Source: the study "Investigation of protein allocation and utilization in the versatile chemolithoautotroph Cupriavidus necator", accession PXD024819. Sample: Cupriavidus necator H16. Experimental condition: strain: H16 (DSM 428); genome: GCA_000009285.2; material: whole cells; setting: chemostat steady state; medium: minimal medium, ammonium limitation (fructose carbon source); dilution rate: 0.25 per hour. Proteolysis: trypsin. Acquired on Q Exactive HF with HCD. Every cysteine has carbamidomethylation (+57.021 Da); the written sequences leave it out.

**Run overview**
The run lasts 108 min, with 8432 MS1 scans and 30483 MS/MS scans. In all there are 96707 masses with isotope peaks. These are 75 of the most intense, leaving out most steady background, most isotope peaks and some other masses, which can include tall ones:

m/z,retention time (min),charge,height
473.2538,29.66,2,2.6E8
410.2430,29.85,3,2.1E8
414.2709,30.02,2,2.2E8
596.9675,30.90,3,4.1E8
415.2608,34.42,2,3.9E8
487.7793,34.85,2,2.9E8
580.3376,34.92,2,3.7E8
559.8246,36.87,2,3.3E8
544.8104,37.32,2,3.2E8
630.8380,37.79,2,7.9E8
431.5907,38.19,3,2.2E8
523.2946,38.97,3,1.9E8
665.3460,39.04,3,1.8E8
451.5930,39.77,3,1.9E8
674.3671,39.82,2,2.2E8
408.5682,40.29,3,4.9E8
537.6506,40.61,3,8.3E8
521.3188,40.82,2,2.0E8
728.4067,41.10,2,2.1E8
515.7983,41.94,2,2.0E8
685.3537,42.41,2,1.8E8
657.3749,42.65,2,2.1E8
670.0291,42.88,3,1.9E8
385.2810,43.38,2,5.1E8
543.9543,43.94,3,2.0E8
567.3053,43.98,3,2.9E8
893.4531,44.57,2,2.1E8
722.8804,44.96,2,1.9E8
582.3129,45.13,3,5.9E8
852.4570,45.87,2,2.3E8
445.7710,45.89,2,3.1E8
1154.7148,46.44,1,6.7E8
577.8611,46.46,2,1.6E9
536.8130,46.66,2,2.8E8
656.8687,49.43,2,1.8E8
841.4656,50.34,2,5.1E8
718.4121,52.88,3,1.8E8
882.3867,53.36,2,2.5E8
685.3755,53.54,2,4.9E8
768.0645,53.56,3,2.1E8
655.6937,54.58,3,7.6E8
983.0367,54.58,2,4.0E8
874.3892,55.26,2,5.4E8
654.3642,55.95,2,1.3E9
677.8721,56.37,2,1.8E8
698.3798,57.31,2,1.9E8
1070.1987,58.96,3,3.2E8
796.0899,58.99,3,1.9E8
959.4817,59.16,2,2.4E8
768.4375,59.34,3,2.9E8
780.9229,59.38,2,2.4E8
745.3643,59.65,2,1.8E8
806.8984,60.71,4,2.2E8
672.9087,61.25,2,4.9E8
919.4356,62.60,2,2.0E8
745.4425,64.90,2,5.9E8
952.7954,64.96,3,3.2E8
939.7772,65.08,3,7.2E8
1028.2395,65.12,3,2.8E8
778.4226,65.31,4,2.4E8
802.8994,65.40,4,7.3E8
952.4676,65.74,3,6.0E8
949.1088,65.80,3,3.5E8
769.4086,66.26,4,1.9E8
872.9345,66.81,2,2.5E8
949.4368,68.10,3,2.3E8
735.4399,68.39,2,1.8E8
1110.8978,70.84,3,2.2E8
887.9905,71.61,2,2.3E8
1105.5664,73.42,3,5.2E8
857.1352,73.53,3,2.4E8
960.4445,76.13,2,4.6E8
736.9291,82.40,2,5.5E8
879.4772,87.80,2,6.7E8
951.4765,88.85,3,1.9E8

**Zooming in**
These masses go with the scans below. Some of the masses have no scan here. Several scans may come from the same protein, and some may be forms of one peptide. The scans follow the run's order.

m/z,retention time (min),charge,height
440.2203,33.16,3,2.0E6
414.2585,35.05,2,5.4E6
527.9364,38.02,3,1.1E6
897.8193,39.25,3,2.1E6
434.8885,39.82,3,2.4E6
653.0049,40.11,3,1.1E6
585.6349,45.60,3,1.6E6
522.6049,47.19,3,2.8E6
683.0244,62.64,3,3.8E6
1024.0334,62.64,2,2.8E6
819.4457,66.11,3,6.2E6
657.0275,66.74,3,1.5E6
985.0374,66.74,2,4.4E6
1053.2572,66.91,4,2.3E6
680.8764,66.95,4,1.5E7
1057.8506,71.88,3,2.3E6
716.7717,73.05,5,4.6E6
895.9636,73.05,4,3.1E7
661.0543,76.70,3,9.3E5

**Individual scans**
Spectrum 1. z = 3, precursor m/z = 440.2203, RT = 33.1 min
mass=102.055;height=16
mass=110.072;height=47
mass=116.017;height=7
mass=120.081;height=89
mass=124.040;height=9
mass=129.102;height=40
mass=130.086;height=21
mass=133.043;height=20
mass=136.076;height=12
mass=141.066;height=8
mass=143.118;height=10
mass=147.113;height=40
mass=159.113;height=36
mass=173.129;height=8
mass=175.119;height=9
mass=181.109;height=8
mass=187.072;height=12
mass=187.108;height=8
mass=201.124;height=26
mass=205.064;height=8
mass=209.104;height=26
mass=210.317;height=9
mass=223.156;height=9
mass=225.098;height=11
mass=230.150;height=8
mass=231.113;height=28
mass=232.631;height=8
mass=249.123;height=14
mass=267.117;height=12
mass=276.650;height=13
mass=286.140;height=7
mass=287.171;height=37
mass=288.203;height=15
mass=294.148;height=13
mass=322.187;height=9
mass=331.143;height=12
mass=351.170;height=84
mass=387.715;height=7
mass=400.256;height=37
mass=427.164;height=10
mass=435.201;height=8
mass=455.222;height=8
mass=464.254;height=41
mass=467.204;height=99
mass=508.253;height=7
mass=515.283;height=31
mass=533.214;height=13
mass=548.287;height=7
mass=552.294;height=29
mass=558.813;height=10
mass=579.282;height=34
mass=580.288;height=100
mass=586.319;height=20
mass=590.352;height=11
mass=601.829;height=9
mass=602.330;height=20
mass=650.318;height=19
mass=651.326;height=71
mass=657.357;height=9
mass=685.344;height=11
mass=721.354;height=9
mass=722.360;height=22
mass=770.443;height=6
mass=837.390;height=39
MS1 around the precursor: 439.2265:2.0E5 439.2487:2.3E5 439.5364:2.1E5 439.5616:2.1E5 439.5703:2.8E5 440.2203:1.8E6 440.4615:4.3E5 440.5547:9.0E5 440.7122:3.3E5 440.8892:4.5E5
Marked peaks:
m/z 147.113: y(1) +K
m/z 294.148: y(2) +M[Oxidation]
m/z 351.170: y(3) +G
m/z 464.254: y(4) +L
m/z 232.631: y(4)^2
m/z 579.282: y(5) +D
m/z 650.318: y(6) +A
m/z 721.354: y(7) +A
m/z 129.102: y(1)-18
m/z 130.086: y(1)-17
m/z 230.150: y(2)-64
m/z 287.171: y(3)-64
m/z 400.256: y(4)-64
m/z 515.283: y(5)-64
m/z 586.319: y(6)-64
m/z 657.357: y(7)-64
m/z 770.443: y(8)-64
m/z 467.204: b(4)-18
m/z 580.288: b(5)-18
m/z 651.326: b(6)-18
m/z 722.360: b(7)-18
m/z 837.390: b(8)-18
m/z 102.055: a(1)
m/z 249.123: a(2)
m/z 181.109: int. AH-28
m/z 187.072: int. AD
m/z 205.064: int. GM[Oxidation]
m/z 209.104: int. AH
m/z 286.140: int. DLG
m/z 322.187: int. AHI
m/z 110.072: immonium H
m/z 120.081: immonium F
Proposed sequence: EFAHIAADLGM[Oxidation]K, probability 0.50; else EFAHLAADLGM[Oxidation]K, probability 0.50
The I/L forms fit the peaks equally well.
From: SDR family oxidoreductase (H16_A1536, Q0KBF3)
Another precursor seems to contribute: ICGICFVSHHLCGAK [z=4] - b(3) 331.143, y(4) 435.201, y(5) 548.287, y(6) 685.344

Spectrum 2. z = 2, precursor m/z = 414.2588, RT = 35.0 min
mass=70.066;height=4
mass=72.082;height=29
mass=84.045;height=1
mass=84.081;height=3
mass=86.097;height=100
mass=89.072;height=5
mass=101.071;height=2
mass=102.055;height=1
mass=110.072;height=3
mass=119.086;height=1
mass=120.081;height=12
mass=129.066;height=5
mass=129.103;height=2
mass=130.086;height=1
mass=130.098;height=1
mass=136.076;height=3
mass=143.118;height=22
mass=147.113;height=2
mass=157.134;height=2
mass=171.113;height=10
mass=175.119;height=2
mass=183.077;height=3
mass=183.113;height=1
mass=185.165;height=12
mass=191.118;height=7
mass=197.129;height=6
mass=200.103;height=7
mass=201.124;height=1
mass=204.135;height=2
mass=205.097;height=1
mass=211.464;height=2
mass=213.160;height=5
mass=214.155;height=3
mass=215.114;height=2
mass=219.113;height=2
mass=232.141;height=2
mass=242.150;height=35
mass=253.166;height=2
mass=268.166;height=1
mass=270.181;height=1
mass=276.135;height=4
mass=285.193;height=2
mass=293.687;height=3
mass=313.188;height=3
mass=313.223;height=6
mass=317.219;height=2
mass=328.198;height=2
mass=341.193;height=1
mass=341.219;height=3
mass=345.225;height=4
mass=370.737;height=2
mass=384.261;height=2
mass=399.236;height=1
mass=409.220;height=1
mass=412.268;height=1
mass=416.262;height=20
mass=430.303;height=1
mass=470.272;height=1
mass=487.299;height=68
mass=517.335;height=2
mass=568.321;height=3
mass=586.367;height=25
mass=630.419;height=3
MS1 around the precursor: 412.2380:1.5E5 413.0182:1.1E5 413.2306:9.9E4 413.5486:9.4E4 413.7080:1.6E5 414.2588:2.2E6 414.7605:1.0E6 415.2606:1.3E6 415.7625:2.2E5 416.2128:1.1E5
Marked peaks:
m/z 232.141: y(2) +RG
m/z 345.225: y(3) +L
m/z 416.262: y(4) +A
m/z 487.299: y(5) +A
m/z 586.367: y(6) +V
m/z 293.687: y(6)^2
m/z 129.066: b(2) +AG
m/z 242.150: b(3) +L
m/z 341.219: b(4) +V
m/z 215.114: y(2)-17
m/z 328.198: y(3)-17
m/z 399.236: y(4)-17
m/z 470.272: y(5)-17
m/z 101.071: a(2)
m/z 214.155: a(3)
m/z 313.223: a(4)
m/z 143.118: int. GL-28
m/z 171.113: int. GL
m/z 185.165: int. LV-28
m/z 213.160: int. LV
m/z 270.181: int. GLV
m/z 412.268: int. AALR
m/z 72.082: immonium V
m/z 86.097: immonium L/I
Proposed sequence: AGLVAALRG, probability 0.99
From: SDR family oxidoreductase (H16_A1536, Q0KBF3)

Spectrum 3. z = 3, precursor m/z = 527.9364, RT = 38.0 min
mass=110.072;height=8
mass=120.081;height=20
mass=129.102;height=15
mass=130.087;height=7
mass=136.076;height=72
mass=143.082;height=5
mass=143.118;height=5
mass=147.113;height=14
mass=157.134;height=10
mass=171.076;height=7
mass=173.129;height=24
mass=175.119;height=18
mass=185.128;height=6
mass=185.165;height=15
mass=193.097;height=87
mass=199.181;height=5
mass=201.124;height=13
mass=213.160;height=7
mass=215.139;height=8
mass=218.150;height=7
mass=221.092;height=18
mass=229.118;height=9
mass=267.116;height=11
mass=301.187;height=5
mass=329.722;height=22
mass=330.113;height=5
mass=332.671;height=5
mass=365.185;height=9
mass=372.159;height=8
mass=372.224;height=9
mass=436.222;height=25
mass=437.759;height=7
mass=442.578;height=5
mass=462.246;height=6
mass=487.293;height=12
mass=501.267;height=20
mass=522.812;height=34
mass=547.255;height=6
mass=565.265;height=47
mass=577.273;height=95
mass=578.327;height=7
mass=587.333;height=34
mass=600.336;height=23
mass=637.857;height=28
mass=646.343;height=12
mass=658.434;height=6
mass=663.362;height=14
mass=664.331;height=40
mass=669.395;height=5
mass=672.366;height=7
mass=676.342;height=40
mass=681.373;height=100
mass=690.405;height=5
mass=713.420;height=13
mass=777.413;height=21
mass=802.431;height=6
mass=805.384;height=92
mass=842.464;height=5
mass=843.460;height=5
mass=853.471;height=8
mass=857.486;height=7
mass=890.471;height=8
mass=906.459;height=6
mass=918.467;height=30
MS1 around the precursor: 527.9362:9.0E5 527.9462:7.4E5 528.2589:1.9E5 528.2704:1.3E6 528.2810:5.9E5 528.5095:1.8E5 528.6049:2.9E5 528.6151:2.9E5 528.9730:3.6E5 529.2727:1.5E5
Marked peaks:
m/z 147.113: y(1) +K
m/z 218.150: y(2) +A
m/z 365.185: y(3) +M[Oxidation]
m/z 436.222: y(4) +A
m/z 565.265: y(5) +E
m/z 664.331: y(6) +V
m/z 332.671: y(6)^2
m/z 777.413: y(7) +L
m/z 906.459: y(8) +E
m/z 462.246: b(4)
m/z 577.273: b(5) +D
m/z 676.342: b(6) +V
m/z 805.384: b(7) +E
m/z 918.467: b(8) +L
m/z 129.102: y(1)-18
m/z 130.087: y(1)-17
m/z 201.124: y(2)-17
m/z 301.187: y(3)-64
m/z 372.224: y(4)-64
m/z 501.267: y(5)-64
m/z 547.255: y(5)-18
m/z 600.336: y(6)-64
m/z 713.420: y(7)-64
m/z 842.464: y(8)-64
m/z 890.471: a(8)
m/z 120.081: immonium F
Proposed sequence: RTGFDVELVEAM[Oxidation]AK, probability 0.99
From: ABC-type transporter, periplasmic component: PAAT family (hisJ, Q0KFM2)

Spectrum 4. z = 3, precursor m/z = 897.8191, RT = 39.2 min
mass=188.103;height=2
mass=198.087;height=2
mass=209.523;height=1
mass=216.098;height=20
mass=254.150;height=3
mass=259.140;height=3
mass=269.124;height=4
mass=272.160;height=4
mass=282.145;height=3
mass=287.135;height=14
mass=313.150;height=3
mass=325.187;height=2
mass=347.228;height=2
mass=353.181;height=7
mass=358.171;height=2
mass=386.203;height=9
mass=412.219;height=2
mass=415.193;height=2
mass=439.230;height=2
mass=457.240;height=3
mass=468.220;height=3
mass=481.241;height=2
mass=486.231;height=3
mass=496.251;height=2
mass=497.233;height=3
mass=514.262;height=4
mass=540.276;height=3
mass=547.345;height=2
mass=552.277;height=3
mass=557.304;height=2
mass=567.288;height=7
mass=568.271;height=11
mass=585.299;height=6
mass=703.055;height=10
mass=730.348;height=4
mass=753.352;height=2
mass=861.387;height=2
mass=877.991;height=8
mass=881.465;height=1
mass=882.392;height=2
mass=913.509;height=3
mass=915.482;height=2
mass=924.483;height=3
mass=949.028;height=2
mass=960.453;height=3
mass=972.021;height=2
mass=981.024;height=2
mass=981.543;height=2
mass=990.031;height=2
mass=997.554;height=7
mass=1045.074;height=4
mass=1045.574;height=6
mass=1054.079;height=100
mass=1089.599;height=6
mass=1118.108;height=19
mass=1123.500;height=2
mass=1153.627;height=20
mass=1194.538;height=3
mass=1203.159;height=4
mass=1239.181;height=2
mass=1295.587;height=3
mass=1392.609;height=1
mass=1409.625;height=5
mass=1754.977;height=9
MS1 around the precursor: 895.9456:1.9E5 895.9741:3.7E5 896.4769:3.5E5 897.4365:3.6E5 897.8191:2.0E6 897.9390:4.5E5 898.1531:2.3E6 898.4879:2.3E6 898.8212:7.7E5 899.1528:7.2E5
Marked peaks:
m/z 347.228: y(3) +SIK
m/z 547.345: y(5) +SL
m/z 1754.977: y(18)
m/z 877.991: y(18)^2
m/z 913.509: y(19)^2 +A
m/z 949.028: y(20)^2 +A
m/z 997.554: y(21)^2 +P
m/z 1054.079: y(22)^2 +P[Oxidation]
m/z 1089.599: y(23)^2 +A
m/z 1118.108: y(24)^2 +G
m/z 1153.627: y(25)^2 +A
m/z 1203.159: y(26)^2 +V
m/z 216.098: b(2) +NT
m/z 287.135: b(3) +A
m/z 386.203: b(4) +V
m/z 457.240: b(5) +A
m/z 514.262: b(6) +G
m/z 585.299: b(7) +A
m/z 1045.074: y(22)-18^2
m/z 1045.574: y(22)-17^2
m/z 198.087: b(2)-18
m/z 269.124: b(3)-18
m/z 439.230: b(5)-18
m/z 496.251: b(6)-18
m/z 497.233: b(6)-17
m/z 567.288: b(7)-18
m/z 568.271: b(7)-17
m/z 188.103: a(2)
m/z 259.140: a(3)
m/z 557.304: a(7)
m/z 254.150: int. TAV-18
m/z 272.160: int. TAV
m/z 282.145: int. AP[Oxidation]P
m/z 313.150: int. AGAP[Oxidation]
m/z 353.181: int. AP[Oxidation]PA
Proposed sequence: NTAVAGAP[Oxidation]PAAPTGSGAASRPNVLSLSIK, probability 0.40; else none of these, probability 0.60
From: Pilus assembly protein (pilZ, Q0KBB8), if the peptide is right

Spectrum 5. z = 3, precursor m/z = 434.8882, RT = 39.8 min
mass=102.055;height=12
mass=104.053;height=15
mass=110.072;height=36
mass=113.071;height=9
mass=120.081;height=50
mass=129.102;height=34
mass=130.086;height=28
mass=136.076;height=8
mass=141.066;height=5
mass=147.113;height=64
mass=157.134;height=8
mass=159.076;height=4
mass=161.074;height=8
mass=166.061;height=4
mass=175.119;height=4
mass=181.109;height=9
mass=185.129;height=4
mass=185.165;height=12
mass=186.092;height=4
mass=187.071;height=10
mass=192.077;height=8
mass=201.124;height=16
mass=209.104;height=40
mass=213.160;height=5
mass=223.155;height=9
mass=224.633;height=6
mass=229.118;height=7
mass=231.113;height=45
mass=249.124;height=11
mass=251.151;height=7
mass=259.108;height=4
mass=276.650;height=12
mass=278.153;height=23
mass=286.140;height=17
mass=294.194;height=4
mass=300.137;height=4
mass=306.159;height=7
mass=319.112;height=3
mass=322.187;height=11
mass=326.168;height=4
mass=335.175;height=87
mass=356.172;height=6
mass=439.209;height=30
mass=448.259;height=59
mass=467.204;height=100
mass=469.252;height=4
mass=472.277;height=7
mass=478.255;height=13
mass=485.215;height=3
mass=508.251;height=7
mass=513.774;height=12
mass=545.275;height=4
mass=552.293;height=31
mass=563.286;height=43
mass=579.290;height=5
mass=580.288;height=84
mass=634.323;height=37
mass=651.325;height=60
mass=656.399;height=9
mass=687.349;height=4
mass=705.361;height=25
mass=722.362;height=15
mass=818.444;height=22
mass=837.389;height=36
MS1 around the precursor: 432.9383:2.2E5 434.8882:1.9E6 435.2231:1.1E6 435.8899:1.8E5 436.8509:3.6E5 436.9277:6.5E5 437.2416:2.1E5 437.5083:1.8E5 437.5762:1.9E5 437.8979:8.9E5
Marked peaks:
m/z 147.113: y(1) +K
m/z 278.153: y(2) +M
m/z 335.175: y(3) +G
m/z 448.259: y(4) +L
m/z 224.633: y(4)^2
m/z 563.286: y(5) +D
m/z 634.323: y(6) +A
m/z 705.361: y(7) +A
m/z 818.444: y(8) +I
m/z 478.255: y(9)^2 +H
m/z 513.774: y(10)^2 +A
m/z 485.215: b(4)
m/z 129.102: y(1)-18
m/z 130.086: y(1)-17
m/z 545.275: y(5)-18
m/z 687.349: y(7)-18
m/z 469.252: y(9)-18^2
m/z 259.108: b(2)-18
m/z 467.204: b(4)-18
m/z 580.288: b(5)-18
m/z 651.325: b(6)-18
m/z 326.168: b(6)-18^2
m/z 722.362: b(7)-18
m/z 837.389: b(8)-18
m/z 102.055: a(1)
m/z 249.124: a(2)
m/z 157.134: int. IA-28
m/z 159.076: int. AD-28
m/z 181.109: int. AH-28
m/z 185.129: int. IA
m/z 187.071: int. AD
m/z 201.124: int. DL-28
m/z 209.104: int. AH
m/z 223.155: int. HI-28
m/z 229.118: int. DL
m/z 251.151: int. HI
m/z 286.140: int. DLG
m/z 322.187: int. AHI
m/z 356.172: int. FAH
m/z 104.053: immonium M
m/z 110.072: immonium H
m/z 120.081: immonium F
Proposed sequence: EFAHIAADLGMK, probability 0.50; else EFAHLAADLGMK, probability 0.50
The I/L forms fit the peaks equally well.
From: SDR family oxidoreductase (H16_A1536, Q0KBF3)

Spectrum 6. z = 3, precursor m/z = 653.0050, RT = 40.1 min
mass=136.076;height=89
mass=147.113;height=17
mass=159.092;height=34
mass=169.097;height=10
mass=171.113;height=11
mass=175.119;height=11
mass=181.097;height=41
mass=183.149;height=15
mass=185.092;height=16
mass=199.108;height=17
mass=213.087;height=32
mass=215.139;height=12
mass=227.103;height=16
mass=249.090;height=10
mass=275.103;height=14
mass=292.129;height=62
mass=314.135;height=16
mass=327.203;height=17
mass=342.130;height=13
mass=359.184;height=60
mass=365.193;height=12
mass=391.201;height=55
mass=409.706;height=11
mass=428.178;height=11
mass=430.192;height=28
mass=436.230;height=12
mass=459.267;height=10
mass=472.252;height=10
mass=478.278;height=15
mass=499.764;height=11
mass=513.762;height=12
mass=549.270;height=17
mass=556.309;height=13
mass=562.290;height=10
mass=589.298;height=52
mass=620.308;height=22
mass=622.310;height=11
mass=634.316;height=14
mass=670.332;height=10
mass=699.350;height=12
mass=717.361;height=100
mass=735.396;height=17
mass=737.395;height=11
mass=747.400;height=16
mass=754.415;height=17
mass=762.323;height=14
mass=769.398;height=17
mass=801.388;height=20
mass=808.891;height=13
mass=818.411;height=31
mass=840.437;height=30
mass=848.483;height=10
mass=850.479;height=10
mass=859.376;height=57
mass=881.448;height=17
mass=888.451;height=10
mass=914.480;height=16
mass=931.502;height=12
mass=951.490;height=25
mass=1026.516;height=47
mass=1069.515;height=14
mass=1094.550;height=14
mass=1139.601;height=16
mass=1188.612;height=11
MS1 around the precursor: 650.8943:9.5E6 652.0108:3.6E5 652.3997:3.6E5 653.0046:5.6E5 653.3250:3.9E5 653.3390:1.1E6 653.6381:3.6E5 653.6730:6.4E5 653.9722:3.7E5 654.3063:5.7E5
Marked peaks:
m/z 147.113: y(1) +K
m/z 391.201: y(3) +PM[Oxidation]
m/z 549.270: y(5) +GT
m/z 620.308: y(6) +A
m/z 717.361: y(7) +P
m/z 359.184: y(7)^2
m/z 818.411: y(8) +T
m/z 409.706: y(8)^2
m/z 1188.612: y(11) +AWI
m/z 292.129: b(2) +YQ
m/z 670.332: b(6)
m/z 769.398: b(7) +V
m/z 840.437: b(8) +A
m/z 1026.516: b(9) +W
m/z 513.762: b(9)^2
m/z 1139.601: b(10) +I
m/z 327.203: y(3)-64
m/z 556.309: y(6)-64
m/z 699.350: y(7)-18
m/z 754.415: y(8)-64
m/z 801.388: y(8)-17
m/z 275.103: b(2)-17
m/z 169.097: int. PA
m/z 171.113: int. VA
m/z 181.097: int. TP-18
m/z 199.108: int. TP
m/z 215.139: int. IT
m/z 365.193: int. AGHV
m/z 472.252: int. AWIT
m/z 136.076: immonium Y
m/z 159.092: immonium W
Proposed sequence: YQIAGHVAWITPAGTPM[Oxidation]K, probability 0.99
From: Pilus assembly protein (pilZ, Q0KBB8)

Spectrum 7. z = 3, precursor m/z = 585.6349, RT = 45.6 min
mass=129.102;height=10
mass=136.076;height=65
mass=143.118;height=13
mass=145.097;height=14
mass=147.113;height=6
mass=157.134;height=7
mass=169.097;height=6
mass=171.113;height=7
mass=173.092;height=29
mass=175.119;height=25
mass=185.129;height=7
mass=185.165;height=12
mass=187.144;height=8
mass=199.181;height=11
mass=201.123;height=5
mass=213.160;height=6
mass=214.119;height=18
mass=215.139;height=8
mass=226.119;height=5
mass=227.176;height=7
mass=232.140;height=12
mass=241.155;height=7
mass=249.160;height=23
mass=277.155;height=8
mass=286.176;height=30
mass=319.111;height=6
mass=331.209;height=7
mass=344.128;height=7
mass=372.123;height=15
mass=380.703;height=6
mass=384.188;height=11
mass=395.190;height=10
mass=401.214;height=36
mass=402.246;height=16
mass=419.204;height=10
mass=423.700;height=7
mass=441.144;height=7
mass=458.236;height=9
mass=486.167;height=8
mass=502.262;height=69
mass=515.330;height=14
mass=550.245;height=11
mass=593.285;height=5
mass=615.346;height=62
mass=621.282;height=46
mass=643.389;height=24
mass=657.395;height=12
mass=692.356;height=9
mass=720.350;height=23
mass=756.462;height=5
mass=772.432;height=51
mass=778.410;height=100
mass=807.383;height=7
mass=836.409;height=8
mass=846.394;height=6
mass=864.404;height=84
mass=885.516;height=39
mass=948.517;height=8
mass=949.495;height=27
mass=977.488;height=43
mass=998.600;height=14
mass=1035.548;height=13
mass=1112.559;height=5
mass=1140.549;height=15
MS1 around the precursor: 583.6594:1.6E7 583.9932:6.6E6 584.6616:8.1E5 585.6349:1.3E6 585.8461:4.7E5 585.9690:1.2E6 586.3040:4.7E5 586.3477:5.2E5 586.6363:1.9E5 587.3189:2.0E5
Marked peaks:
m/z 175.119: y(1) +R
m/z 401.214: y(3) +PE
m/z 502.262: y(4) +T
m/z 615.346: y(5) +I
m/z 778.410: y(6) +Y
m/z 948.517: y(8) +GI
m/z 1035.548: y(9) +S
m/z 419.204: b(3) +RFD
m/z 550.245: b(4) +M
m/z 621.282: b(5) +A
m/z 720.350: b(6) +V
m/z 807.383: b(7) +S
m/z 864.404: b(8) +G
m/z 977.488: b(9) +I
m/z 1140.549: b(10) +Y
m/z 384.188: y(3)-17
m/z 380.703: y(6)-18^2
m/z 395.190: b(7)-18^2
m/z 846.394: b(8)-18
m/z 423.700: b(8)-18^2
m/z 593.285: a(5)
m/z 692.356: a(6)
m/z 836.409: a(8)
m/z 949.495: a(9)
m/z 1112.559: a(10)
m/z 143.118: int. AV-28
m/z 171.113: int. AV
m/z 187.144: int. IT-28
m/z 215.139: int. IT
m/z 249.160: int. IY-28
m/z 277.155: int. IY
m/z 136.076: immonium Y
Proposed sequence: RFDMAVSGIYITPER, probability 0.99
From: ABC-type transporter, periplasmic component: PAAT family (hisJ, Q0KFM2)

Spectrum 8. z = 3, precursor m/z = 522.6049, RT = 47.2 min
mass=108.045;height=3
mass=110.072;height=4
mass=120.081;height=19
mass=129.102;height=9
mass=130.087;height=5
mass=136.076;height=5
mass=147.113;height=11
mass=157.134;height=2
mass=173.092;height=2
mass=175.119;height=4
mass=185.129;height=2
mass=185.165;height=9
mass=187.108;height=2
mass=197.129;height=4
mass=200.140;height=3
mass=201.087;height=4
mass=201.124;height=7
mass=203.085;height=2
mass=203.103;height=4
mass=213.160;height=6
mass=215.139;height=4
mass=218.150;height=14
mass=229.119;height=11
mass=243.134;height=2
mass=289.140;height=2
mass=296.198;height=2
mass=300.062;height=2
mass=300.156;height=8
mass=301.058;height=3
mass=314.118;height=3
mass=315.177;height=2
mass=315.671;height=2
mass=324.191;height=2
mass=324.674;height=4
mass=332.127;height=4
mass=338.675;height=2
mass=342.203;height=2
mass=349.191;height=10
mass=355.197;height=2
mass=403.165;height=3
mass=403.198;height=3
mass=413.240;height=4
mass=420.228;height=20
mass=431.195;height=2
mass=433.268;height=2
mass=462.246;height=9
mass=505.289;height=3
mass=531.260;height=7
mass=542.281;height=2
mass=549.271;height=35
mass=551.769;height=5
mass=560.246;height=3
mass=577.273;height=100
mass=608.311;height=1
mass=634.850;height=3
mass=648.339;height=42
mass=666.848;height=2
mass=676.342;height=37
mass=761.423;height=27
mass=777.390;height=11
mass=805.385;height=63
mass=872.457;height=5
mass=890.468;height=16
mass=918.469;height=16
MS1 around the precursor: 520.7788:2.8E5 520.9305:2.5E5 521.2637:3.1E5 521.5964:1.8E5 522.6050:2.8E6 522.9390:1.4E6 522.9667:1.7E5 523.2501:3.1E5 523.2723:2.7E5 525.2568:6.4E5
Against scan 3, the neutral mass is about 15.99 Da lighter. Recurring here: that scan's b(4), b(5), b(6), b(7), b(8), y(1) and y(2). Moved by the same mass, divided by the ion's charge: scan 3's y(3) to 349.191, y(4) to 420.228, y(5) to 549.271, y(6) to 648.339, y(6)^2 to 324.674.
Marked peaks:
m/z 147.113: y(1) +K
m/z 218.150: y(2) +A
m/z 349.191: y(3) +M
m/z 420.228: y(4) +A
m/z 549.271: y(5) +E
m/z 648.339: y(6) +V
m/z 324.674: y(6)^2
m/z 761.423: y(7) +L
m/z 890.468: y(8) +E
m/z 315.177: b(3) +RTG
m/z 462.246: b(4) +F
m/z 577.273: b(5) +D
m/z 289.140: b(5)^2
m/z 676.342: b(6) +V
m/z 338.675: b(6)^2
m/z 805.385: b(7) +E
m/z 403.198: b(7)^2
m/z 918.469: b(8) +L
m/z 129.102: y(1)-18
m/z 130.087: y(1)-17
m/z 200.140: y(2)-18
m/z 201.124: y(2)-17
m/z 531.260: y(5)-18
m/z 315.671: y(6)-18^2
m/z 872.457: y(8)-18
m/z 560.246: b(5)-17
m/z 777.390: a(7)
m/z 173.092: int. EA-28
m/z 185.165: int. LV-28
m/z 201.087: int. EA
m/z 203.085: int. AM
m/z 213.160: int. LV
m/z 215.139: int. EL-28
m/z 229.119: int. VE
m/z 243.134: int. EL
m/z 300.156: int. VEA
m/z 314.118: int. EAM-18
m/z 324.191: int. VEL-18
m/z 332.127: int. EAM
m/z 342.203: int. VEL
m/z 403.165: int. EAMA
m/z 413.240: int. LVEA
m/z 431.195: int. VEAM
m/z 120.081: immonium F
Proposed sequence: RTGFDVELVEAMAK, probability 0.99
From: ABC-type transporter, periplasmic component: PAAT family (hisJ, Q0KFM2)

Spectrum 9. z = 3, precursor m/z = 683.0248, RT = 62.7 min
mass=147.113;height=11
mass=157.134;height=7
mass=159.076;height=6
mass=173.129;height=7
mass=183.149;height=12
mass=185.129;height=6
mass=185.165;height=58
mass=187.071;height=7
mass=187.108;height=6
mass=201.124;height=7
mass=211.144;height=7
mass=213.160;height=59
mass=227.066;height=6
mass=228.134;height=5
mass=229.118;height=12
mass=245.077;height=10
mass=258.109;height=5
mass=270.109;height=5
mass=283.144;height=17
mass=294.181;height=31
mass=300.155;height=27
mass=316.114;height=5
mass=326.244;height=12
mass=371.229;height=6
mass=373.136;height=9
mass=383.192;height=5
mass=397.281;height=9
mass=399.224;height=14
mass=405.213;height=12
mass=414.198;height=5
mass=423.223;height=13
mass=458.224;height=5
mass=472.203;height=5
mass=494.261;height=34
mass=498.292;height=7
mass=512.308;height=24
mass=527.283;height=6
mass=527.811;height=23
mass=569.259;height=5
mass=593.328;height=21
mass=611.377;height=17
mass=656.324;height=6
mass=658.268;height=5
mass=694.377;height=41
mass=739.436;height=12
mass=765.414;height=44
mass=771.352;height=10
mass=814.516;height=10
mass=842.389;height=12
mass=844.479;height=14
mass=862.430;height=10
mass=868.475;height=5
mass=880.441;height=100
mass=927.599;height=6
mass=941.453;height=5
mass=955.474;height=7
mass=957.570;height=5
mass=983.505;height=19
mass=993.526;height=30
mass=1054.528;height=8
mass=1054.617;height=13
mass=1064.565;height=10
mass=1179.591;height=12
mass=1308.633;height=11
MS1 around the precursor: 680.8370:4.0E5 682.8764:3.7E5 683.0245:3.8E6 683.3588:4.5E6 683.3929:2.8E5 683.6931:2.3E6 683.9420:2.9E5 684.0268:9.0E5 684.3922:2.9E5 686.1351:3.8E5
Marked peaks:
m/z 147.113: y(1) +K
m/z 294.181: y(2) +F
m/z 423.223: y(3) +E
m/z 494.261: y(4) +A
m/z 593.328: y(5) +V
m/z 694.377: y(6) +T
m/z 765.414: y(7) +A
m/z 880.441: y(8) +D
m/z 993.526: y(9) +L
m/z 1064.565: y(10) +A
m/z 1179.591: y(11) +D
m/z 1308.633: y(12) +E
m/z 213.160: b(2) +LV
m/z 326.244: b(3) +L
m/z 397.281: b(4) +A
m/z 512.308: b(5) +D
m/z 611.377: b(6) +V
m/z 739.436: b(7) +Q
m/z 868.475: b(8) +E
m/z 983.505: b(9) +D
m/z 405.213: y(3)-18
m/z 862.430: y(8)-18
m/z 185.165: a(2)
m/z 157.134: int. LA-28
m/z 159.076: int. AD-28
m/z 173.129: int. TV-28
m/z 185.129: int. LA
m/z 187.071: int. AD
m/z 201.124: int. TV
m/z 227.066: int. ED-18
m/z 228.134: int. VQ
m/z 229.118: int. LD
m/z 245.077: int. ED
m/z 258.109: int. QE
m/z 300.155: int. LAD
m/z 316.114: int. EDA
m/z 373.136: int. QED
m/z 399.224: int. VLAD
m/z 414.198: int. ADVQ
m/z 472.203: int. DVQE
Proposed sequence: LVLADVQEDALDATVAEFK, probability 0.99
From: SDR family oxidoreductase (H16_A1536, Q0KBF3)

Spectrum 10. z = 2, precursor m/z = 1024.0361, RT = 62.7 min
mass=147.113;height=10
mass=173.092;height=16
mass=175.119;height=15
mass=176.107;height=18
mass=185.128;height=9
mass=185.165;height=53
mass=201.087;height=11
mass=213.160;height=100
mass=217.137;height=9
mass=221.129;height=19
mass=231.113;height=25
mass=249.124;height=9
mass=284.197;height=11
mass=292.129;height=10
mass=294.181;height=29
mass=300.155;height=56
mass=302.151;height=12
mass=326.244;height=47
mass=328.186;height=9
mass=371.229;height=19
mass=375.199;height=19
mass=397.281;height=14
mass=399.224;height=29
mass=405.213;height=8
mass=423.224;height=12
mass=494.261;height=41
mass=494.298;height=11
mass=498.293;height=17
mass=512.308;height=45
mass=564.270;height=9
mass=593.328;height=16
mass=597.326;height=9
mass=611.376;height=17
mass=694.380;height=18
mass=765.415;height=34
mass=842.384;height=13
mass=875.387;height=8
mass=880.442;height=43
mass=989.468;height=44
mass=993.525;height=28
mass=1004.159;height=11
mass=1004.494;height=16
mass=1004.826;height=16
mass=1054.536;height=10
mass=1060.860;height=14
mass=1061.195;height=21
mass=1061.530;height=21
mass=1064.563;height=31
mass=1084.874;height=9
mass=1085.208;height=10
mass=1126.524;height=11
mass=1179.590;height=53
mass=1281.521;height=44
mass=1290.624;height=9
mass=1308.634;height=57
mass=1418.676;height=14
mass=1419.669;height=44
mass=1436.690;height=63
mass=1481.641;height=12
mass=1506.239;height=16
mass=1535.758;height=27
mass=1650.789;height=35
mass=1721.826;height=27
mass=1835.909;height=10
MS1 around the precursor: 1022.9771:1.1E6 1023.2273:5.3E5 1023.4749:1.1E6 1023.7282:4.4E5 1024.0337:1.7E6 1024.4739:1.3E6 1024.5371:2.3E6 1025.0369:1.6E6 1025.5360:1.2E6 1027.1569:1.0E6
The same neutral mass as scan 9, at another charge and at about the same time. Shared peaks include that scan's y(5), y(6), y(7), y(8), y(9), y(10), y(11) and y(12).
Marked peaks:
m/z 147.113: y(1) +K
m/z 294.181: y(2) +F
m/z 423.224: y(3) +E
m/z 494.261: y(4) +A
m/z 593.328: y(5) +V
m/z 694.380: y(6) +T
m/z 765.415: y(7) +A
m/z 880.442: y(8) +D
m/z 993.525: y(9) +L
m/z 1064.563: y(10) +A
m/z 1179.590: y(11) +D
m/z 1308.634: y(12) +E
m/z 1436.690: y(13) +Q
m/z 1535.758: y(14) +V
m/z 1650.789: y(15) +D
m/z 1721.826: y(16) +A
m/z 213.160: b(2) +LV
m/z 326.244: b(3) +L
m/z 397.281: b(4) +A
m/z 512.308: b(5) +D
m/z 611.376: b(6) +V
m/z 1054.536: b(10)
m/z 405.213: y(3)-18
m/z 1290.624: y(12)-18
m/z 1418.676: y(13)-18
m/z 1419.669: y(13)-17
m/z 494.298: b(5)-18
m/z 185.165: a(2)
m/z 173.092: int. AT
m/z 185.128: int. LA
m/z 201.087: int. AE
m/z 284.197: int. VLA
m/z 300.155: int. LAD
m/z 399.224: int. VLAD
Proposed sequence: LVLADVQEDALDATVAEFK, probability 0.99
From: SDR family oxidoreductase (H16_A1536, Q0KBF3)

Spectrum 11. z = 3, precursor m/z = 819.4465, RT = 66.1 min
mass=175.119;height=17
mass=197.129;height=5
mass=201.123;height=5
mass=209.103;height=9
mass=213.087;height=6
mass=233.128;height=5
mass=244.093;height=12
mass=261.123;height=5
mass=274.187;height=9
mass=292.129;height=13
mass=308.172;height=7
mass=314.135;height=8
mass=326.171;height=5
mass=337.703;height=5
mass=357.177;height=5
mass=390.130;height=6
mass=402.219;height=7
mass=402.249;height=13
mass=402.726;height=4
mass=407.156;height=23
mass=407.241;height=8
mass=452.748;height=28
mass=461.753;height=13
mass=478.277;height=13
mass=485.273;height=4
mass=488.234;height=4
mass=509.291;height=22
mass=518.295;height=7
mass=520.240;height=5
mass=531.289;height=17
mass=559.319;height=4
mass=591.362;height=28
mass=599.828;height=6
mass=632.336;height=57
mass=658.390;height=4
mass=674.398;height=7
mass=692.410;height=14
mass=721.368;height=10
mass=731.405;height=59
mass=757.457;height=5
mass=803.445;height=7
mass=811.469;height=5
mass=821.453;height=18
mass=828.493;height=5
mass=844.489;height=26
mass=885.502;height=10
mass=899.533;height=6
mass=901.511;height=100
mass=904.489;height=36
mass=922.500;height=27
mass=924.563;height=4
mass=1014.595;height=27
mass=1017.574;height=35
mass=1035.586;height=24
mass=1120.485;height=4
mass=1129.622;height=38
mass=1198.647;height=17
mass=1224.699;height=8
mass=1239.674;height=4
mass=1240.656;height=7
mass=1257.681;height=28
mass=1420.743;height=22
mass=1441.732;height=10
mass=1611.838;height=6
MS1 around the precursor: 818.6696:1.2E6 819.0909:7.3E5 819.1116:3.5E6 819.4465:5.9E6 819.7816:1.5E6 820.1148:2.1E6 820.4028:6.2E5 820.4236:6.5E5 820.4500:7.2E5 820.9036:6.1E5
Marked peaks:
m/z 175.119: y(1) +R
m/z 274.187: y(2) +V
m/z 402.249: y(3) +Q
m/z 531.289: y(4) +E
m/z 632.336: y(5) +T
m/z 731.405: y(6) +V
m/z 844.489: y(7) +L
m/z 901.511: y(8) +G
m/z 1014.595: y(9) +L
m/z 1129.622: y(10) +D
m/z 1257.681: y(11) +Q
m/z 1420.743: y(12) +Y
m/z 209.103: b(2) +HA
m/z 308.172: b(3) +V
m/z 407.241: b(4) +V
m/z 478.277: b(5) +A
m/z 591.362: b(6) +L
m/z 692.410: b(7) +T
m/z 821.453: b(8) +E
m/z 922.500: b(9) +T
m/z 461.753: b(9)^2
m/z 1035.586: b(10) +L
m/z 518.295: b(10)^2
m/z 1198.647: b(11) +Y
m/z 599.828: b(11)^2
m/z 1441.732: b(13) +QD
m/z 721.368: b(13)^2
m/z 1611.838: b(15) +LG
m/z 1239.674: y(11)-18
m/z 1240.656: y(11)-17
m/z 674.398: b(7)-18
m/z 337.703: b(7)-18^2
m/z 803.445: b(8)-18
m/z 904.489: b(9)-18
m/z 452.748: b(9)-18^2
m/z 1017.574: b(10)-18
m/z 509.291: b(10)-18^2
m/z 201.123: int. VT
m/z 244.093: int. QD
m/z 292.129: int. YQ
m/z 357.177: int. QDL
m/z 407.156: int. YQD
m/z 520.240: int. LYQD
Proposed sequence: HAVVALTETLYQDLGLVTEQVR selected as M+1, probability 0.99
From: SDR family oxidoreductase (H16_A1536, Q0KBF3)

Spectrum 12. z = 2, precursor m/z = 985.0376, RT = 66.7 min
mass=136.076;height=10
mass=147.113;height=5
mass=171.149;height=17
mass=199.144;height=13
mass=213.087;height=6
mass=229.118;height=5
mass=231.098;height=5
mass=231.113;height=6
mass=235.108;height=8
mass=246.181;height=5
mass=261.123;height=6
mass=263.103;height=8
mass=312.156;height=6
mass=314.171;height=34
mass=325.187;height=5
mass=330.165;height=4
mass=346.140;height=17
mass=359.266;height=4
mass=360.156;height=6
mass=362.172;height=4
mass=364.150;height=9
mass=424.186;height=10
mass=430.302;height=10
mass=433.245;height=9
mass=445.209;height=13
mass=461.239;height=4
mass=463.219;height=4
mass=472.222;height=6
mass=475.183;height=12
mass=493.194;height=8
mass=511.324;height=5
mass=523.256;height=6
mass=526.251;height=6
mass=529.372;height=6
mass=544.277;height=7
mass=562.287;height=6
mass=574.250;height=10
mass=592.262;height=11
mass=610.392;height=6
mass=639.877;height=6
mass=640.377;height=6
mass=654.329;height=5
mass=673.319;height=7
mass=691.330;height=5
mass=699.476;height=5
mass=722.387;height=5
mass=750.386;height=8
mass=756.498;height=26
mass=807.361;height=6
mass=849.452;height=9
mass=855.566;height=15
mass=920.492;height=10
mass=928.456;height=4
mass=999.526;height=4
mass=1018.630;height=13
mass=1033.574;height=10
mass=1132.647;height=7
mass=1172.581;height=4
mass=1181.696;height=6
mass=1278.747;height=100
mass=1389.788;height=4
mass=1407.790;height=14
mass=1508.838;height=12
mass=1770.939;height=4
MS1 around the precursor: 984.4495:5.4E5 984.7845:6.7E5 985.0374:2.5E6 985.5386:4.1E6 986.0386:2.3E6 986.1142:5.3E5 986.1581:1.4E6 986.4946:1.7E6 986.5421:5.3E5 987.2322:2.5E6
Marked peaks:
m/z 147.113: y(1) +K
m/z 246.181: y(2) +V
m/z 359.266: y(3) +L
m/z 430.302: y(4) +A
m/z 529.372: y(5) +V
m/z 699.476: y(7) +GL
m/z 756.498: y(8) +G
m/z 855.566: y(9) +V
m/z 1018.630: y(10) +Y
m/z 1181.696: y(11) +Y
m/z 1278.747: y(12) +P
m/z 639.877: y(12)^2
m/z 1407.790: y(13) +E
m/z 1508.838: y(14) +T
m/z 1770.939: y(16) +DF
m/z 199.144: b(2) +VV
m/z 314.171: b(3) +D
m/z 461.239: b(4) +F
m/z 562.287: b(5) +T
m/z 691.330: b(6) +E
m/z 1389.788: y(13)-18
m/z 544.277: b(5)-18
m/z 673.319: b(6)-18
m/z 171.149: a(2)
m/z 433.245: a(4)
m/z 213.087: int. TE-18
m/z 231.098: int. TE
m/z 235.108: int. DF-28
m/z 261.123: int. PY
m/z 263.103: int. DF
m/z 346.140: int. DFT-18
m/z 362.172: int. VDF
m/z 364.150: int. DFT
m/z 424.186: int. PYY
m/z 463.219: int. VDFT
m/z 493.194: int. DFTE
m/z 523.256: int. PYYV
m/z 136.076: immonium Y
m/z 640.377: y(12)^2 M+1
Proposed sequence: VVDFTEPYYVGGLVALVK, probability 0.99
From: ABC-type transporter, periplasmic component: PAAT family (hisJ, Q0KFM2)

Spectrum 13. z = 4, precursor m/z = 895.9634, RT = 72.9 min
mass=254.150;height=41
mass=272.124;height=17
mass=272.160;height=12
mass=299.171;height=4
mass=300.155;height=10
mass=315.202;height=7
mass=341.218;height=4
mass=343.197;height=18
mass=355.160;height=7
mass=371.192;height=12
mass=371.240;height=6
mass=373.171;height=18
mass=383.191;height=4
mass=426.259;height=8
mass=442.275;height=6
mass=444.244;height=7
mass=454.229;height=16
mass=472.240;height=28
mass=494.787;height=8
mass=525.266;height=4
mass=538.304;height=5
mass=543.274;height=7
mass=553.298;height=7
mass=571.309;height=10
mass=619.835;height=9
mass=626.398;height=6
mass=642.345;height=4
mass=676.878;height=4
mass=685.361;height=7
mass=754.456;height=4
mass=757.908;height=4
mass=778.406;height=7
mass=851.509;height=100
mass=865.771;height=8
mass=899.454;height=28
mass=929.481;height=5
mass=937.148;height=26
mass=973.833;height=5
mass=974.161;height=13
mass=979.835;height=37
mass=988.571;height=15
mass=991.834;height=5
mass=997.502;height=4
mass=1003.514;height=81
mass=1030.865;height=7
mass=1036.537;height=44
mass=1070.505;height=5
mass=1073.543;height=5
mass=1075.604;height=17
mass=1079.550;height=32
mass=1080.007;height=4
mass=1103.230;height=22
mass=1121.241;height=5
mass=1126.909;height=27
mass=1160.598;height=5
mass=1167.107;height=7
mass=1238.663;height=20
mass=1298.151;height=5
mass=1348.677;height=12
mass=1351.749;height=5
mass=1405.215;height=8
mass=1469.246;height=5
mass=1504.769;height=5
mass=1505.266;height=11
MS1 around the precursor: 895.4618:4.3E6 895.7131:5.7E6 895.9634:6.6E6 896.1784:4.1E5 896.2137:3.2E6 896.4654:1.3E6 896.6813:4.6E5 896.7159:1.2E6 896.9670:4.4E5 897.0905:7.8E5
Marked peaks:
m/z 371.240: y(3) +PVR
m/z 442.275: y(4) +A
m/z 626.398: y(6) +AL
m/z 754.456: y(7) +Q
m/z 851.509: y(8) +P
m/z 426.259: y(8)^2
m/z 988.571: y(9) +H
m/z 494.787: y(9)^2
m/z 1075.604: y(10) +S
m/z 538.304: y(10)^2
m/z 1238.663: y(11) +Y
m/z 619.835: y(11)^2
m/z 1351.749: y(12) +I
m/z 757.908: y(13)^2 +Y
m/z 1167.107: y(20)^2
m/z 778.406: y(20)^3
m/z 1298.151: y(22)^2 +FD
m/z 865.771: y(22)^3
m/z 1348.677: y(23)^2 +T
m/z 899.454: y(23)^3
m/z 1405.215: y(24)^2 +L
m/z 937.148: y(24)^3
m/z 1469.246: y(25)^2 +Q
m/z 979.835: y(25)^3
m/z 1504.769: y(26)^2 +A
m/z 1003.514: y(26)^3
m/z 1036.537: y(27)^3 +V
m/z 1079.550: y(28)^3 +E
m/z 1103.230: y(29)^3 +A
m/z 1126.909: y(30)^3 +A
m/z 1160.598: y(31)^3 +T
m/z 272.160: b(3) +VTA
m/z 343.197: b(4) +A
m/z 472.240: b(5) +E
m/z 571.309: b(6) +V
m/z 642.345: b(7) +A
m/z 254.150: b(3)-18
m/z 454.229: b(5)-18
m/z 553.298: b(6)-18
m/z 315.202: a(4)
m/z 444.244: a(5)
m/z 272.124: int. AAE
m/z 299.171: int. VAQ
m/z 300.155: int. AEV
m/z 371.192: int. AAEV
m/z 373.171: int. TAAE
m/z 1505.266: y(26)^2 M+1
Proposed sequence: VTAAEVAQLTFDAIRDESFYIYSHPQALAPVR selected as M+2, probability 0.99
From: SDR family oxidoreductase (H16_A1536, Q0KBF3)

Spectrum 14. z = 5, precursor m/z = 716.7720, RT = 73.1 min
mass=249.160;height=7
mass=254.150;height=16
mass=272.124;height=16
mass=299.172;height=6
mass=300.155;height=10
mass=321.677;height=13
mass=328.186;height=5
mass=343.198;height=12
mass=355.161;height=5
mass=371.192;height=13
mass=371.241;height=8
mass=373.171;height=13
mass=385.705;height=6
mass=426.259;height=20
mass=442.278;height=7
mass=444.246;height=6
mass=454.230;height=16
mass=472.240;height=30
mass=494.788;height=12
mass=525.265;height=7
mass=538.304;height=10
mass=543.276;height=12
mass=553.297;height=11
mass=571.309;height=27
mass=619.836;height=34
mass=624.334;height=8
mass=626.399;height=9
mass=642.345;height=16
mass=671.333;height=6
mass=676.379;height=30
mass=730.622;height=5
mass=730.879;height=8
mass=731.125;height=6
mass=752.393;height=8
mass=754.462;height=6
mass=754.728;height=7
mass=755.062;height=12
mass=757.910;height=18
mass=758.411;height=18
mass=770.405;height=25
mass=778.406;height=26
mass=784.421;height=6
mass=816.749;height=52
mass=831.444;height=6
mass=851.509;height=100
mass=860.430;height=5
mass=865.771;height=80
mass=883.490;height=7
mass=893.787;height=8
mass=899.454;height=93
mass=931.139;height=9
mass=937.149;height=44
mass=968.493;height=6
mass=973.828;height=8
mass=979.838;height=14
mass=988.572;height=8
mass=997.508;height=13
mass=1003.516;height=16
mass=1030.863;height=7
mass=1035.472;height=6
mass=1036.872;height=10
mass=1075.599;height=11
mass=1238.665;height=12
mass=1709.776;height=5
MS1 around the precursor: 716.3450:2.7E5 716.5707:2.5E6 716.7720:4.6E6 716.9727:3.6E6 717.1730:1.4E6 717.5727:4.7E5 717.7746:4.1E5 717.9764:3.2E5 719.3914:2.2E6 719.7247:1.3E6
Marked peaks:
m/z 371.241: y(3) +PVR
m/z 442.278: y(4) +A
m/z 626.399: y(6) +AL
m/z 754.462: y(7) +Q
m/z 851.509: y(8) +P
m/z 426.259: y(8)^2
m/z 988.572: y(9) +H
m/z 494.788: y(9)^2
m/z 1075.599: y(10) +S
m/z 538.304: y(10)^2
m/z 1238.665: y(11) +Y
m/z 619.836: y(11)^2
m/z 676.379: y(12)^2 +I
m/z 757.910: y(13)^2 +Y
m/z 831.444: y(14)^2 +F
m/z 754.728: y(19)^3
m/z 778.406: y(20)^3 +A
m/z 816.749: y(21)^3 +D
m/z 865.771: y(22)^3 +F
m/z 899.454: y(23)^3 +T
m/z 937.149: y(24)^3 +L
m/z 979.838: y(25)^3 +Q
m/z 1003.516: y(26)^3 +A
m/z 343.198: b(4)
m/z 472.240: b(5) +E
m/z 571.309: b(6) +V
m/z 642.345: b(7) +A
m/z 770.405: b(8) +Q
m/z 883.490: b(9) +L
m/z 254.150: b(3)-18
m/z 454.230: b(5)-18
m/z 553.297: b(6)-18
m/z 624.334: b(7)-18
m/z 752.393: b(8)-18
m/z 444.246: a(5)
m/z 272.124: int. AAE
m/z 299.172: int. VAQ
m/z 300.155: int. AEV
m/z 371.192: int. AAEV
m/z 373.171: int. TAAE
m/z 755.062: y(19)^3 M+1
m/z 758.411: y(13)^2 M+1
Proposed sequence: VTAAEVAQLTFDAIRDESFYIYSHPQALAPVR selected as M+1, probability 0.99
From: SDR family oxidoreductase (H16_A1536, Q0KBF3)

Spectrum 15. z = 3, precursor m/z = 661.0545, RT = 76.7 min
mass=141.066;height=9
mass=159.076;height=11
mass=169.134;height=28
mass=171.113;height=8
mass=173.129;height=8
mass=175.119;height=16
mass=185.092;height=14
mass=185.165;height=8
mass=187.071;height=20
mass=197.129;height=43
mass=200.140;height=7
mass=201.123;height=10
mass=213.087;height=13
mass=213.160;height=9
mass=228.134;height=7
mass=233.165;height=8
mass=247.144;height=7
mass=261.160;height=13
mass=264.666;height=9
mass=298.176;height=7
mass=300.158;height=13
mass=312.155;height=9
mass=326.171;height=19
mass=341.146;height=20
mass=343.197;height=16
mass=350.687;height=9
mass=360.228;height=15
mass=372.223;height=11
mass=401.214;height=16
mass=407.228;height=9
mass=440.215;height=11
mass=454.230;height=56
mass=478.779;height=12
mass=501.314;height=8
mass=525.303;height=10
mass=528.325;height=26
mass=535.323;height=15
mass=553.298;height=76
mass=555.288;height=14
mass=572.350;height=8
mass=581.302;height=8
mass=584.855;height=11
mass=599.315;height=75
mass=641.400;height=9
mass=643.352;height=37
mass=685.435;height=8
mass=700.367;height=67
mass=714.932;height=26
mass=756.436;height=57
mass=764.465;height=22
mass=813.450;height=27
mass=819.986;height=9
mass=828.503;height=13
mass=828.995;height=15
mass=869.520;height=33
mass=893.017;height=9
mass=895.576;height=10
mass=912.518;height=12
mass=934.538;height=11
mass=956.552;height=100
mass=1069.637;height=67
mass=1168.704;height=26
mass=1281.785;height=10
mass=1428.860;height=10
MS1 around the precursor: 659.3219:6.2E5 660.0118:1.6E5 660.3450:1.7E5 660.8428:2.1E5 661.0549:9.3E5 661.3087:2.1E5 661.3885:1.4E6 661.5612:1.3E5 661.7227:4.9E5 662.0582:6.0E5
Marked peaks:
m/z 372.223: y(3) +PQK
m/z 528.325: y(4) +R
m/z 264.666: y(4)^2
m/z 643.352: y(5) +D
m/z 756.436: y(6) +L
m/z 869.520: y(7) +L
m/z 956.552: y(8) +S
m/z 478.779: y(8)^2
m/z 1069.637: y(9) +L
m/z 535.323: y(9)^2
m/z 1168.704: y(10) +V
m/z 584.855: y(10)^2
m/z 1281.785: y(11) +L
m/z 641.400: y(11)^2
m/z 1428.860: y(12) +F
m/z 714.932: y(12)^2
m/z 764.465: y(13)^2 +V
m/z 828.503: y(14)^2 +Q
m/z 893.017: y(15)^2 +E
m/z 197.129: b(2) +[Delta:H(2)C(2)]-LG
m/z 326.171: b(3) +E
m/z 454.230: b(4) +Q
m/z 553.298: b(5) +V
m/z 700.367: b(6) +F
m/z 813.450: b(7) +L
m/z 912.518: b(8) +V
m/z 819.986: y(14)-17^2
m/z 169.134: a(2)
m/z 298.176: a(3)
m/z 525.303: a(5)
m/z 159.076: int. GE-28
m/z 173.129: int. LS-28
m/z 185.165: int. LV-28
m/z 187.071: int. GE
m/z 200.140: int. QV-28
m/z 201.123: int. LS
m/z 213.160: int. LV
m/z 228.134: int. QV
m/z 233.165: int. FL-28
m/z 247.144: int. VF
m/z 261.160: int. FL
m/z 360.228: int. VFL
Proposed sequence: [Delta:H(2)C(2)]-LGEQVFLVLSLLDRPQK, probability 0.85; else none of these, probability 0.15
From: Pilus assembly protein (pilZ, Q0KBB8)

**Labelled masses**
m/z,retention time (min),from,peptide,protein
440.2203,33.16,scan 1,EFAHIAADLGM[Oxidation]K (I or L uncertain),SDR family oxidoreductase (Q0KBF3)
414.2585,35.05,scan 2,AGLVAALRG,SDR family oxidoreductase (Q0KBF3)
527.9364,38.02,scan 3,RTGFDVELVEAM[Oxidation]AK,hisJ
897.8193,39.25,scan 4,NTAVAGAP[Oxidation]PAAPTGSGAASRPNVLSLSIK (only a guess),"pilZ, if the peptide is right"
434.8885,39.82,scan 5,EFAHIAADLGMK (I or L uncertain),SDR family oxidoreductase (Q0KBF3)
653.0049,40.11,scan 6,YQIAGHVAWITPAGTPM[Oxidation]K,pilZ
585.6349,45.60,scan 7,RFDMAVSGIYITPER,hisJ
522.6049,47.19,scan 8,RTGFDVELVEAMAK,hisJ
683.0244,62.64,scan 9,LVLADVQEDALDATVAEFK,SDR family oxidoreductase (Q0KBF3)
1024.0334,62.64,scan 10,LVLADVQEDALDATVAEFK,SDR family oxidoreductase (Q0KBF3)
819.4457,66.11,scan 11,HAVVALTETLYQDLGLVTEQVR selected as M+1,SDR family oxidoreductase (Q0KBF3)
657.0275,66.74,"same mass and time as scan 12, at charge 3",VVDFTEPYYVGGLVALVK,hisJ
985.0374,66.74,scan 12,VVDFTEPYYVGGLVALVK,hisJ
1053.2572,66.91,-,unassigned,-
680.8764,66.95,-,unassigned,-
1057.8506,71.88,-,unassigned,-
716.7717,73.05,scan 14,VTAAEVAQLTFDAIRDESFYIYSHPQALAPVR selected as M+1,SDR family oxidoreductase (Q0KBF3)
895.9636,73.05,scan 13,VTAAEVAQLTFDAIRDESFYIYSHPQALAPVR selected as M+2,SDR family oxidoreductase (Q0KBF3)
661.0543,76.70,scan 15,[Delta:H(2)C(2)]-LGEQVFLVLSLLDRPQK,pilZ

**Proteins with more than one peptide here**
- Scans 1, 2, 5, 9, 10, 11, 13 and 14: 5 peptides of SDR family oxidoreductase (H16_A1536, Q0KBF3). These scans cover residues 21-51, 166-187, 237-268 and 292-300 of its 300 residues.
- Scans 3, 7, 8 and 12: 3 peptides of ABC-type transporter, periplasmic component: PAAT family (hisJ, Q0KFM2). These scans cover residues 51-64, 88-102 and 105-122 of its 251 residues.
- Scans 6 and 15: 2 peptides of Pilus assembly protein (pilZ, Q0KBB8). These scans cover residues 58-92 of its 130 residues. Scan 4 may belong here too.